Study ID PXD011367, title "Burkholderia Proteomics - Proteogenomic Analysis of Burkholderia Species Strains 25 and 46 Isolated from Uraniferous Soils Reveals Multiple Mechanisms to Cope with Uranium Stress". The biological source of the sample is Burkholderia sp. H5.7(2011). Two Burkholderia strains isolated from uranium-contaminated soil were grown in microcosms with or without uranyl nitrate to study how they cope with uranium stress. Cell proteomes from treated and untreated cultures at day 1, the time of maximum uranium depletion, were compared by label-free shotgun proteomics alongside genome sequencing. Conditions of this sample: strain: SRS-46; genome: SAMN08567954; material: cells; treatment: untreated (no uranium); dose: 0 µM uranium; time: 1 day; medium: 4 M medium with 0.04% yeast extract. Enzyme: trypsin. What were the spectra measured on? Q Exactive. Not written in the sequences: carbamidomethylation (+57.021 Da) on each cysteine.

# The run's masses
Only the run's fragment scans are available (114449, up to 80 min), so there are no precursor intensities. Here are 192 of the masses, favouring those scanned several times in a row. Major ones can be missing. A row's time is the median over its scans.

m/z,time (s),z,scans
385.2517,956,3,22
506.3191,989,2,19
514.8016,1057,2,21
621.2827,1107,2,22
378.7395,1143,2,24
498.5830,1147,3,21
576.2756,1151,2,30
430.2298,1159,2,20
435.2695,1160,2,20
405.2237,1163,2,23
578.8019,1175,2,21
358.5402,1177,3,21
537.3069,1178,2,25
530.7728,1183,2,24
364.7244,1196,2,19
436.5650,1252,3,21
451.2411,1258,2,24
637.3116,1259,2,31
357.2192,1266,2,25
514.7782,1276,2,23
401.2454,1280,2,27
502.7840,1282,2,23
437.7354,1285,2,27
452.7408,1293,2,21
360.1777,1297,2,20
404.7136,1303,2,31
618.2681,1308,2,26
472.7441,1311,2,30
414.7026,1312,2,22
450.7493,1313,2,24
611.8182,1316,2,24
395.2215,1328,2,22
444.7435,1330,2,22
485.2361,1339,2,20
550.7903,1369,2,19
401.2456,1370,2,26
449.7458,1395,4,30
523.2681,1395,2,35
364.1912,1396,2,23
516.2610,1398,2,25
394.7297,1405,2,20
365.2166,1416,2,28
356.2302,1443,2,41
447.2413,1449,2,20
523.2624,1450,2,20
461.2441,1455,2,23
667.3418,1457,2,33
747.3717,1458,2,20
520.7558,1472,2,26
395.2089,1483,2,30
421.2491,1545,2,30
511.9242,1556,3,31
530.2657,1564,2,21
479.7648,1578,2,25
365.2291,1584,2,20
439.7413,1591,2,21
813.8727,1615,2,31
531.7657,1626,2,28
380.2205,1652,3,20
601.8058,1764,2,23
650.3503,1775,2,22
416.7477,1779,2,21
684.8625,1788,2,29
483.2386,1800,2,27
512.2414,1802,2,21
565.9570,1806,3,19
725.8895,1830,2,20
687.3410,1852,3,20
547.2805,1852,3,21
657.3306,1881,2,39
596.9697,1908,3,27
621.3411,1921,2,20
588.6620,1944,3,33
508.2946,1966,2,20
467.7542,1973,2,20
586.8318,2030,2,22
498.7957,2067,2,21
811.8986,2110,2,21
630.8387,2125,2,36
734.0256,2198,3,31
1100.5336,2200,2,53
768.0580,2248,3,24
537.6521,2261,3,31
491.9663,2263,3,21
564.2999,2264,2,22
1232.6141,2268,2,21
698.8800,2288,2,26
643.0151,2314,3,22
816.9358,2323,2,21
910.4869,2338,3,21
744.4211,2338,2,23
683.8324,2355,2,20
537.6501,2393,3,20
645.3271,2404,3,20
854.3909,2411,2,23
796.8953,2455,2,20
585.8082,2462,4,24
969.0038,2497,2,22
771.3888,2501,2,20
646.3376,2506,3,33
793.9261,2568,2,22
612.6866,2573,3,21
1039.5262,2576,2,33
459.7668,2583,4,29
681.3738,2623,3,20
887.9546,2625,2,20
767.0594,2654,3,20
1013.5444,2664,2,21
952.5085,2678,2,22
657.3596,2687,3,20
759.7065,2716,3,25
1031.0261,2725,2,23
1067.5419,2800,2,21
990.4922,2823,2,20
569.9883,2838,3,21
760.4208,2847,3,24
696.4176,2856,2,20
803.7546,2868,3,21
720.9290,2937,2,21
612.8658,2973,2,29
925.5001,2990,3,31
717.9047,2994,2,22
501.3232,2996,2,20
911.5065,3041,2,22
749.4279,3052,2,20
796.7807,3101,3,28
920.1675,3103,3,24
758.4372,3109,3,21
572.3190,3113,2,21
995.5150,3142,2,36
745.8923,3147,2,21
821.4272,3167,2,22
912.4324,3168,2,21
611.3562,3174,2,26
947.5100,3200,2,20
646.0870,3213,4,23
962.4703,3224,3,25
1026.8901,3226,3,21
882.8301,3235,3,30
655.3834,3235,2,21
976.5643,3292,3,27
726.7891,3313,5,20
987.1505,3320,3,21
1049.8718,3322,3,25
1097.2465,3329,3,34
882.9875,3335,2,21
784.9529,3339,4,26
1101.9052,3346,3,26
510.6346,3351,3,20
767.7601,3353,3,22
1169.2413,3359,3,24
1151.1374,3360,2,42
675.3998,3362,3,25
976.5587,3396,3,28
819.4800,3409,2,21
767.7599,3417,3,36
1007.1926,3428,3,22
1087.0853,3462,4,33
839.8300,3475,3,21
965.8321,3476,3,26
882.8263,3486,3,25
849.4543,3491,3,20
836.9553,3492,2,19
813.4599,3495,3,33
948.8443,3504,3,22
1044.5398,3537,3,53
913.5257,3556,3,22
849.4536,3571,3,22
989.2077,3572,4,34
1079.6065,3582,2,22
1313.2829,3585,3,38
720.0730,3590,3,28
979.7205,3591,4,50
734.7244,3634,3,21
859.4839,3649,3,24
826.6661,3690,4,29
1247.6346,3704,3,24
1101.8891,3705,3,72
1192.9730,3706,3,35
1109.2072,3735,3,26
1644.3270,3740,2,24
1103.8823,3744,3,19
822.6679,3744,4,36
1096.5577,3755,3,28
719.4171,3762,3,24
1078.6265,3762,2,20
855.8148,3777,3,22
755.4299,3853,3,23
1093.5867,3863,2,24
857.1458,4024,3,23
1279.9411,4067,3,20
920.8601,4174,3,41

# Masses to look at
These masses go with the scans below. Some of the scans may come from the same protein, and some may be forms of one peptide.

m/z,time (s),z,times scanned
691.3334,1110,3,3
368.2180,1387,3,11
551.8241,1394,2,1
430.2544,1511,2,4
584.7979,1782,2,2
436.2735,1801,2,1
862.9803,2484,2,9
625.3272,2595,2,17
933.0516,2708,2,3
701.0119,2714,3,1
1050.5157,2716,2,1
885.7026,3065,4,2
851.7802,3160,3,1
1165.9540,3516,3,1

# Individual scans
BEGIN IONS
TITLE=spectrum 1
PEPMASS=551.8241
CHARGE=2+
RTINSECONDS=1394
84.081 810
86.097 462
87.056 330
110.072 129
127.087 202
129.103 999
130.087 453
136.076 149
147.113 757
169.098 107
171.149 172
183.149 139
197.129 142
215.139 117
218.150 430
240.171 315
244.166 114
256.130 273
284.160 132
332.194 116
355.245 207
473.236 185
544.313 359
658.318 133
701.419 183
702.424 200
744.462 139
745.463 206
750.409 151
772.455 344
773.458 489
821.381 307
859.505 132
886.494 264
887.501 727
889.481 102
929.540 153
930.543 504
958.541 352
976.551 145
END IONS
Proposed peptide: VVRPTFANAK
Assignment confidence: probable, 90%
From: a variant or close relative of Iron ABC transporter substrate-binding protein (BW685_02810, A0A1R1JI02, Burkholderia ubonensis)
Fragment annotation: 129.10 = y1-H2O; 84.08 = imm(K-NH3); 147.11 = y1; 130.09 = y1-NH3; 218.15 = y2; 87.06 = imm(N); 886.49 = y8-H2O; 355.25 = b3; 171.15 = a2; 332.19 = y3

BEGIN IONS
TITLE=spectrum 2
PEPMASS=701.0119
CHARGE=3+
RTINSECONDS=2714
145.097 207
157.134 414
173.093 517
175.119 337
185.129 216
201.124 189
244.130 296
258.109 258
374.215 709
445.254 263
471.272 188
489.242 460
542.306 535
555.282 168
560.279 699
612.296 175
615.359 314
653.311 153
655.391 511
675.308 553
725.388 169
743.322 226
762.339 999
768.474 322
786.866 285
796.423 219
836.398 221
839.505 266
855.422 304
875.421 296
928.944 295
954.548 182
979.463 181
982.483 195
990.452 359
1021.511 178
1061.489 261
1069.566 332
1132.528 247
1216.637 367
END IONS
Proposed peptide: SVAPGATVEGVAADLSDADGAAR isolated at M+1
Assignment confidence: probable, 90%
From: a variant or close relative of KR domain-containing protein (C5615_04690, A0A2S8J262, Burkholderia cepacia)
Fragment annotation: 762.34 = y8; 374.22 = y4; 560.28 = y6; 675.31 = y7; 173.09 = internal AT; 489.24 = y5; 990.45 = y10; 175.12 = y1; 875.42 = y9; 1061.49 = y11; 258.11 = internal AAD; 1132.53 = y12; 836.40 = y18-NH3^2+; 145.10 = internal AT-CO; 201.12 = internal TV; 555.28 = internal PGATVE

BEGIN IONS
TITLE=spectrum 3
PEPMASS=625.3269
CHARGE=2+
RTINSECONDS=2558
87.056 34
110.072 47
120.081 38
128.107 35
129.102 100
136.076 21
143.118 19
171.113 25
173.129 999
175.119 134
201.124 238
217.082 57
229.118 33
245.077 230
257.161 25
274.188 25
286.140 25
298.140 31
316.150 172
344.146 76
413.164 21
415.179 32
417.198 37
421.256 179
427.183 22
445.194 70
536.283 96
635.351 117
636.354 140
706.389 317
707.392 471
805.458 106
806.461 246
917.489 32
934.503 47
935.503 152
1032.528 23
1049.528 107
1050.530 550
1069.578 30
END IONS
Proposed peptide: SIDEVAVDFVR
Assignment confidence: favoured, 65%
Competing matches: SIEDVAVDFVR [outside chance, 10%]
The peaks leave doubt about the order of one residue pair.
Fragment annotation for the leading candidate: 173.13 = a2; 706.39 = y6; 201.12 = b2; 245.08 = internal DE; 421.26 = y3; 316.15 = b3; 175.12 = y1; 635.35 = y5; 1049.53 = y9; 805.46 = y7; 536.28 = y4; 344.15 = internal DEV; 445.19 = b4; 217.08 = internal DE-CO; 934.50 = y8; 120.08 = imm(F); 417.20 = a4; 229.12 = internal ID; 298.14 = b3-H2O; 274.19 = y2; 171.11 = internal VA; 286.14 = internal AVD; 257.16 = y2-NH3; 427.18 = b4-H2O; 143.12 = internal VA-CO

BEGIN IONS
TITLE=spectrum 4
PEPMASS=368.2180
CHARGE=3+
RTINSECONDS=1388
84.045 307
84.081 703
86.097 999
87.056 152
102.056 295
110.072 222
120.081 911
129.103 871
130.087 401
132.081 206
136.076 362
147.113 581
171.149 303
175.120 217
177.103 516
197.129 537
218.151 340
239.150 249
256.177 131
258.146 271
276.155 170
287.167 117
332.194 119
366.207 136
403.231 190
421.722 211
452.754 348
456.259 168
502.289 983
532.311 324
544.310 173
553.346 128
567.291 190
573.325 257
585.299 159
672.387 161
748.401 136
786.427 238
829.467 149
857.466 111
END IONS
Same neutral mass as scan 1, at another charge and at about the same time. Shared peaks include scan 1's y1, y2 and y3.
Proposed peptide: VVRPTFANAK
Assignment confidence: secure, 99%
From: a variant or close relative of Iron ABC transporter substrate-binding protein (BW685_02810, A0A1R1JI02, Burkholderia ubonensis)
Fragment annotation: 502.29 = y9^2+; 120.08 = imm(F); 129.10 = y1-H2O; 84.08 = imm(K-NH3); 147.11 = y1; 130.09 = y1-NH3; 452.75 = y8^2+; 218.15 = y2; 171.15 = a2; 403.23 = y4; 87.06 = imm(N); 748.40 = y7; 553.35 = b5; 332.19 = y3

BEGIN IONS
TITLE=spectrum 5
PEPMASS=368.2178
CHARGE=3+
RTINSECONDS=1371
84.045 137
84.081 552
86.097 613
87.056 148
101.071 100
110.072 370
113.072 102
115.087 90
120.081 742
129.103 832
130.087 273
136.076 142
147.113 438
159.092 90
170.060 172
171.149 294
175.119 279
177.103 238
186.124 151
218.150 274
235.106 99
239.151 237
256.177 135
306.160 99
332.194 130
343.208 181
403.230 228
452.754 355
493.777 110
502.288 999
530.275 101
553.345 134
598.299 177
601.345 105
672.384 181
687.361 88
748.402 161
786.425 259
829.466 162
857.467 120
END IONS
Same precursor as scan 4 and at about the same time. Recurring here: scan 4's b5, y1, y2, y3, y4, y7, y8^2+ and y9^2+.
Proposed peptide: VVRPTFANAK
Assignment confidence: secure, 99%
From: a variant or close relative of Iron ABC transporter substrate-binding protein (BW685_02810, A0A1R1JI02, Burkholderia ubonensis)
Fragment annotation: 502.29 = y9^2+; 129.10 = y1-H2O; 120.08 = imm(F); 84.08 = imm(K-NH3); 147.11 = y1; 452.75 = y8^2+; 171.15 = a2; 218.15 = y2; 130.09 = y1-NH3; 403.23 = y4; 748.40 = y7; 87.06 = imm(N); 256.18 = internal VR; 553.35 = b5; 332.19 = y3; 493.78 = y9-NH3^2+

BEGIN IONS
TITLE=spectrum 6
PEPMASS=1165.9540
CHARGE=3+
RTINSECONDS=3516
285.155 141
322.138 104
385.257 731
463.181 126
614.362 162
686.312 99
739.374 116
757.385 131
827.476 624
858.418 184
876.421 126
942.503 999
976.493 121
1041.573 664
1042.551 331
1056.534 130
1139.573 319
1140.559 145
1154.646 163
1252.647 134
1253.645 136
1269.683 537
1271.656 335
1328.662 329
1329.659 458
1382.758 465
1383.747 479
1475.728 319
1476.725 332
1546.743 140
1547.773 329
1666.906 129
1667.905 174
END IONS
Proposed peptide: VKAEGAQSPADVLM[Oxidation]TVDVGNLLDLVDGGLTQPVR isolated at M+2
Assignment confidence: uncertain, 55%
From: a variant or close relative of Iron ABC transporter substrate-binding protein (BW685_02810, A0A1R1JI02, Burkholderia ubonensis), if the peptide is right
Fragment annotation: 942.50 = y9; 1041.57 = y10; 827.48 = y8; 1269.68 = y12; 1382.76 = y13; 1667.91 = y16 iso1; 1154.65 = y11; 285.16 = internal GNL; 1253.65 = y12-NH3 iso1; 1252.65 = y12-NH3; 1056.53 = b21^2+; 1666.91 = y16

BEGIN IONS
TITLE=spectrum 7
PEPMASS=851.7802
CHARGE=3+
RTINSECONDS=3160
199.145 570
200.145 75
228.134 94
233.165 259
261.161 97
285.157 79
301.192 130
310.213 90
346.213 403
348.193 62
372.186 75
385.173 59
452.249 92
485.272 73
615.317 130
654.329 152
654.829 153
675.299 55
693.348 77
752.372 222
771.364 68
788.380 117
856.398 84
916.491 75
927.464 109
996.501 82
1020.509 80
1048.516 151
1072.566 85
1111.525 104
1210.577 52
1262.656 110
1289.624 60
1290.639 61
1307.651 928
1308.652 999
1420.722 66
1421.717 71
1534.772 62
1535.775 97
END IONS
Proposed peptide: VVFISSESGLNIPVDMIHYGFTK
Assignment confidence: secure, 99%
From: KR domain-containing protein (C5615_04690, A0A2S8J262, Burkholderia cepacia)
Fragment annotation: 1308.65 = y11 iso1; 1307.65 = y11; 199.15 = b2; 346.21 = b3; 233.17 = internal FI-CO; 752.37 = y6; 654.83 = y11^2+ iso1; 654.33 = y11^2+; 615.32 = y5; 1111.53 = y9; 1535.78 = y13 iso1; 261.16 = internal FI; 228.13 = internal LN; 452.25 = y4; 310.21 = internal IPV; 996.50 = y8; 285.16 = internal GLN; 372.19 = internal SGLN; 1421.72 = y12 iso1; 1420.72 = y12; 1534.77 = y13; 348.19 = internal FIS; 1290.64 = y11-NH3; 1289.62 = y11-H2O; 1210.58 = y10

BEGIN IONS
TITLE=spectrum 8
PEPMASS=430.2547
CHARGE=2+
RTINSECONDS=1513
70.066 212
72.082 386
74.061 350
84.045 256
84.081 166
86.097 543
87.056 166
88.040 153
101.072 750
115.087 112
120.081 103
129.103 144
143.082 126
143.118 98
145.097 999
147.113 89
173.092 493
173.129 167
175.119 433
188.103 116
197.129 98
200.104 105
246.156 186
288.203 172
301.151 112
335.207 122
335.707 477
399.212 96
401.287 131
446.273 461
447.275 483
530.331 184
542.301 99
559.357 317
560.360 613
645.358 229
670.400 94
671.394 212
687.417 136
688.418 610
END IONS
Proposed peptide: TAQLSIAR
Assignment confidence: secure, 99%
From: KR domain-containing protein (C5615_04690, A0A2S8J262, Burkholderia cepacia)
Fragment annotation: 145.10 = a2; 101.07 = imm(Q); 86.10 = imm(L/I); 173.09 = b2; 446.27 = y4; 175.12 = y1; 74.06 = a1; 559.36 = y5; 84.05 = imm(Q-NH3); 246.16 = y2; 687.42 = y6; 335.21 = y6-H2O^2+; 301.15 = b3

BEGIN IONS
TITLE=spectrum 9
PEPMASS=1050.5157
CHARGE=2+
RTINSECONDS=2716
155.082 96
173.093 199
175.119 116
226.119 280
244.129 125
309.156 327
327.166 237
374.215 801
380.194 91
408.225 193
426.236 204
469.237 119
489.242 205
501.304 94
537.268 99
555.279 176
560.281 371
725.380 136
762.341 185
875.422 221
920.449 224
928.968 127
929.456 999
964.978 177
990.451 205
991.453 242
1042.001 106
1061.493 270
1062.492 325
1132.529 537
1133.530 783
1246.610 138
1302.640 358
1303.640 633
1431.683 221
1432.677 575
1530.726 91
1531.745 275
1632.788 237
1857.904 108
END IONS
Proposed peptide: SVAPGATVEGVAADLSDADGAAR
Assignment confidence: probable, 85%
Competing matches: SVAPAGTVEGVAADLSDADGAAR [outside chance, 5%]
The peaks leave doubt about the order of one residue pair.
From: a variant or close relative of KR domain-containing protein (C5615_04690, A0A2S8J262, Burkholderia cepacia)
Fragment annotation for the leading candidate: 374.22 = y4; 1132.53 = y12; 560.28 = y6; 1062.49 = y11 iso1; 226.12 = internal APG; 1061.49 = y11; 991.45 = y10 iso1; 327.17 = internal PGAT; 875.42 = y9; 990.45 = y10; 489.24 = y5; 426.24 = internal PGATV; 762.34 = y8; 555.28 = internal PGATVE; 175.12 = y1; 1042.00 = prec-NH3^2+

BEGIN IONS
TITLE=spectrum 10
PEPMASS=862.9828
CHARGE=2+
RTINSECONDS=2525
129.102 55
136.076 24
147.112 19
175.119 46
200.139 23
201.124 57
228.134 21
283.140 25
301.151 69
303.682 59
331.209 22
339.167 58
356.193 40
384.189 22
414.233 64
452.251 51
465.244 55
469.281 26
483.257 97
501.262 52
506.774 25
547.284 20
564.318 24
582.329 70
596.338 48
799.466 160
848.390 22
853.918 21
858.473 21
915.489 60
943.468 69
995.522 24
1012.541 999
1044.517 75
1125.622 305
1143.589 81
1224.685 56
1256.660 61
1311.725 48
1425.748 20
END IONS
Proposed peptide: VTVNSVLPGPTLSEGVR
Assignment confidence: secure, 99%
From: KR domain-containing protein (C5615_04690, A0A2S8J262, Burkholderia cepacia)
Fragment annotation: 1012.54 = y10; 1125.62 = y11; 483.26 = b5-H2O; 582.33 = b6-H2O; 301.15 = internal VNS; 414.23 = b4; 915.49 = y9; 201.12 = b2; 1224.69 = y12; 501.26 = b5; 1311.73 = y13; 175.12 = y1; 506.77 = y10^2+; 283.14 = internal VNS-H2O; 995.52 = y10-NH3; 331.21 = y3; 858.47 = y8; 1425.75 = y14; 547.28 = y5
Likely interfering peptide: QVQLLVTPSDEASLPK (2+), giving 147.11 = y1; 228.13 = b2; 356.19 = b3; 943.47 = y9; 1044.52 = y10; 1143.59 = y11

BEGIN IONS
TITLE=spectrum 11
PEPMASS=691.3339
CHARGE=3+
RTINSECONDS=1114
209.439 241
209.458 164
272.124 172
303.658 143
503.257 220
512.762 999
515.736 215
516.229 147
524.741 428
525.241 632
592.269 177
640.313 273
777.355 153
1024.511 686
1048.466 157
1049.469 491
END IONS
Proposed peptide: AMHRELQSALDDVESGSAR
Assignment confidence: uncertain, 60%
From: a variant or close relative of Phenylacetate degradation putative enoyl-CoA hydratase PaaB (paaB, A0AA88Z8B6, Burkholderia cepacia), if the peptide is right
Fragment annotation: 512.76 = b9^2+; 1024.51 = b9; 524.74 = y10^2+; 515.74 = y10-H2O^2+; 516.23 = y10-NH3^2+

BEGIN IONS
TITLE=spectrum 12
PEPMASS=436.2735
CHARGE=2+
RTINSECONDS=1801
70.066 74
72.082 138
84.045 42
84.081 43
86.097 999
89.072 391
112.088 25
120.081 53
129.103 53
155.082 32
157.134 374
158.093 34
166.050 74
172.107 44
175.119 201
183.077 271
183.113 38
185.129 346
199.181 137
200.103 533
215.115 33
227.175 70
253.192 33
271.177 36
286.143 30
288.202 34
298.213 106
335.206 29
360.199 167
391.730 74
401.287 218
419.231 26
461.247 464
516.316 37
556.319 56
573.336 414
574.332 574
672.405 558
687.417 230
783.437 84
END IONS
Proposed peptide: ALILTGAGR
Assignment confidence: secure, 99%
From: Phenylacetate degradation putative enoyl-CoA hydratase PaaB (paaB, A0AA88Z8B6, Burkholderia cepacia)
Fragment annotation: 86.10 = imm(L/I); 574.33 = y6; 461.25 = y5; 157.13 = a2; 185.13 = b2; 687.42 = y7; 175.12 = y1; 360.20 = y4; 199.18 = internal LI-CO; 298.21 = b3; 227.18 = internal LI; 556.32 = y6-H2O; 158.09 = y1-NH3; 215.12 = y2-NH3; 335.21 = y7-H2O^2+; 112.09 = imm(R-NH3)

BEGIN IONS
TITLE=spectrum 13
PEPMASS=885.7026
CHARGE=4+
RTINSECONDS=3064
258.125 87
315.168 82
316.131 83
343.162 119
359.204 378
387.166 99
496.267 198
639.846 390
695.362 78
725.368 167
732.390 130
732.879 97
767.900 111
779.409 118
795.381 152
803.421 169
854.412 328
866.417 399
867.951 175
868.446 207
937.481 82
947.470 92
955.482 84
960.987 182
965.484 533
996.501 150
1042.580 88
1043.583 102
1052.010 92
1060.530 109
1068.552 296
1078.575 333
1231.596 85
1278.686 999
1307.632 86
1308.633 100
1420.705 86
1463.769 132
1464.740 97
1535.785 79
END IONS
Proposed peptide: GMIERN[Deamidated]AGRVVFISSESGLNIPVDMIHYGFTK isolated at M+1
Assignment confidence: outside chance, 35%
Competing matches: GMIERNAGRVVFISSESGLNIPVDMIHYGFTK isolated at M+2 [outside chance, 15%]; GMIERNAGRVVFISSESGLN[Deamidated]IPVDMIHYGFTK isolated at M+1 [outside chance, 10%]
Either deamidation, or the instrument picked a heavier isotope.
From: KR domain-containing protein (C5615_04690, A0A2S8J262, Burkholderia cepacia), if the peptide is right
Fragment annotation for the leading candidate: 960.99 = y17^2+; 996.50 = y8; 767.90 = y13^2+; 1308.63 = y11 iso1; 1307.63 = y11; 1420.71 = y12; 937.48 = b18-H2O^2+; 1535.79 = b28-NH3^2+

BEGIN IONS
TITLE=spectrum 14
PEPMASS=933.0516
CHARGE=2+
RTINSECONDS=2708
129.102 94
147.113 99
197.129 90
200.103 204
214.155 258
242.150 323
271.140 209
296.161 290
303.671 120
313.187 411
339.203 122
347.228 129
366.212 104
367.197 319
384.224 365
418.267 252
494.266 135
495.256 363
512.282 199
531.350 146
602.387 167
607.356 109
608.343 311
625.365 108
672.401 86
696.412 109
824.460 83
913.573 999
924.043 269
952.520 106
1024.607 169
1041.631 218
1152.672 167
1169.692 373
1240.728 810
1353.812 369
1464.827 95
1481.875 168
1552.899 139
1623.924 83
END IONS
Proposed peptide: QLAAQLAQQPTLAIASIK
Assignment confidence: secure, 99%
From: Phenylacetate degradation putative enoyl-CoA hydratase PaaB (paaB, A0AA88Z8B6, Burkholderia cepacia)
Fragment annotation: 913.57 = y9; 1240.73 = y12; 313.19 = b3; 1169.69 = y11; 1353.81 = y13; 384.22 = b4; 495.26 = b5-NH3; 242.15 = b2; 367.20 = b4-NH3; 608.34 = b6-NH3; 296.16 = b3-NH3; 924.04 = prec-H2O^2+; 214.16 = a2; 418.27 = y4; 1041.63 = y10; 271.14 = internal AAQ; 200.10 = internal AQ; 512.28 = b5; 1024.61 = y10-NH3; 1481.88 = y14; 602.39 = y6; 1152.67 = y11-NH3; 531.35 = y5; 1552.90 = y15; 494.27 = b5-H2O; 347.23 = y3; 696.41 = b7; 607.36 = b6-H2O; 625.37 = b6; 952.52 = b9; 366.21 = b4-H2O; 147.11 = y1; 1464.83 = y14-NH3; 129.10 = y1-H2O; 824.46 = b8; 1623.92 = y16

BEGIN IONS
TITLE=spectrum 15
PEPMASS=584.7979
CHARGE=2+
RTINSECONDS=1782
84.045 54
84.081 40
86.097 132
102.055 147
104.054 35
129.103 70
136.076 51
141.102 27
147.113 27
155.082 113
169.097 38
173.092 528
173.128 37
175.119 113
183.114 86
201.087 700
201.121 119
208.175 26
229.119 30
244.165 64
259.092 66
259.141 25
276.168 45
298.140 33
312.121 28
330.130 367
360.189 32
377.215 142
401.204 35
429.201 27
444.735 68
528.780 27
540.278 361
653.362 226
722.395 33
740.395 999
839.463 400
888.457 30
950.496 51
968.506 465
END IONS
Proposed peptide: AEEVSLYTTR
Assignment confidence: secure, 99%
From: Iron ABC transporter substrate-binding protein (BW685_02810, A0A1R1JI02, Burkholderia ubonensis)
Fragment annotation: 740.40 = y6; 201.09 = b2; 173.09 = a2; 968.51 = y8; 839.46 = y7; 330.13 = b3; 540.28 = y4; 653.36 = y5; 102.06 = imm(E); 377.22 = y3; 86.10 = imm(L/I); 175.12 = y1; 259.09 = internal EE; 84.05 = imm(E-H2O); 136.08 = imm(Y); 950.50 = y8-H2O; 276.17 = y2; 401.20 = a4; 360.19 = y3-NH3; 229.12 = internal EV; 312.12 = b3-H2O; 429.20 = b4; 259.14 = y2-NH3

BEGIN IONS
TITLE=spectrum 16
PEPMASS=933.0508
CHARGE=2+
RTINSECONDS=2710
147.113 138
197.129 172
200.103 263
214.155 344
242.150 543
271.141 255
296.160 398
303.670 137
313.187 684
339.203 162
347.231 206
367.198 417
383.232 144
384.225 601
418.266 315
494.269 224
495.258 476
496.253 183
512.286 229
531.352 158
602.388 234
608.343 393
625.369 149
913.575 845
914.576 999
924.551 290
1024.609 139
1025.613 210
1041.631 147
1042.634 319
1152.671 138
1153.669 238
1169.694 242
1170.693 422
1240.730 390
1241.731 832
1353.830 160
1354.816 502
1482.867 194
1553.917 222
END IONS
The same precursor as scan 14 and at about the same time. The peaks in common include scan 14's y4, y5, y6, y9, y10, y11, y12 and y13.
Proposed peptide: QLAAQLAQQPTLAIASIK
Assignment confidence: secure, 99%
From: Phenylacetate degradation putative enoyl-CoA hydratase PaaB (paaB, A0AA88Z8B6, Burkholderia cepacia)
Fragment annotation: 913.58 = y9; 313.19 = b3; 384.23 = b4; 242.15 = b2; 495.26 = b5-NH3; 367.20 = b4-NH3; 296.16 = b3-NH3; 608.34 = b6-NH3; 1240.73 = y12; 214.16 = a2; 418.27 = y4; 200.10 = internal AQ; 271.14 = internal AAQ; 1169.69 = y11; 602.39 = y6; 512.29 = b5; 494.27 = b5-H2O; 347.23 = y3; 1353.83 = y13; 531.35 = y5; 625.37 = b6; 1041.63 = y10; 383.23 = internal PTLA; 1024.61 = y10-NH3; 147.11 = y1; 1152.67 = y11-NH3

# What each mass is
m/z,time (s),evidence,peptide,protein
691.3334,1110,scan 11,AMHRELQSALDDVESGSAR (uncertain),"a variant or close relative of paaB, if the peptide is right"
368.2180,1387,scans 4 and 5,VVRPTFANAK,a variant or close relative of Iron ABC transporter substrate-binding protein (A0A1R1JI02)
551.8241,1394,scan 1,VVRPTFANAK,a variant or close relative of Iron ABC transporter substrate-binding protein (A0A1R1JI02)
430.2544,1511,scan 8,TAQLSIAR,KR domain-containing protein (A0A2S8J262)
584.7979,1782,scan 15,AEEVSLYTTR,Iron ABC transporter substrate-binding protein (A0A1R1JI02)
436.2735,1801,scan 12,ALILTGAGR,paaB
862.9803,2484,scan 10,VTVNSVLPGPTLSEGVR,KR domain-containing protein (A0A2S8J262)
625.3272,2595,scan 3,SIDEVAVDFVR (uncertain),-
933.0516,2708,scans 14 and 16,QLAAQLAQQPTLAIASIK,paaB
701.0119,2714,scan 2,SVAPGATVEGVAADLSDADGAAR isolated at M+1,a variant or close relative of KR domain-containing protein (A0A2S8J262)
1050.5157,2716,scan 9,SVAPGATVEGVAADLSDADGAAR,a variant or close relative of KR domain-containing protein (A0A2S8J262)
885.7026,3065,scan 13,GMIERN[Deamidated]AGRVVFISSESGLNIPVDMIHYGFTK isolated at M+1 (only a guess),"KR domain-containing protein (A0A2S8J262), if the peptide is right"
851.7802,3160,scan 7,VVFISSESGLNIPVDMIHYGFTK,KR domain-containing protein (A0A2S8J262)
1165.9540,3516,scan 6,VKAEGAQSPADVLM[Oxidation]TVDVGNLLDLVDGGLTQPVR isolated at M+2 (uncertain),"a variant or close relative of Iron ABC transporter substrate-binding protein (A0A1R1JI02), if the peptide is right"

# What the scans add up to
- Scans 1, 4, 5 and 15: 2 peptides of Iron ABC transporter substrate-binding protein (BW685_02810, A0A1R1JI02, Burkholderia ubonensis) or of its close relatives. Scan 6 may belong here too.
- Scans 2, 7, 8, 9 and 10: 4 peptides of KR domain-containing protein (C5615_04690, A0A2S8J262, Burkholderia cepacia) or of its close relatives. Scan 13 may belong here too.
- Scans 12, 14 and 16: 2 peptides of Phenylacetate degradation putative enoyl-CoA hydratase PaaB (paaB, A0AA88Z8B6, Burkholderia cepacia). These scans cover residues 52-60 and 197-214 of its 263 residues. Scan 11 may belong here too.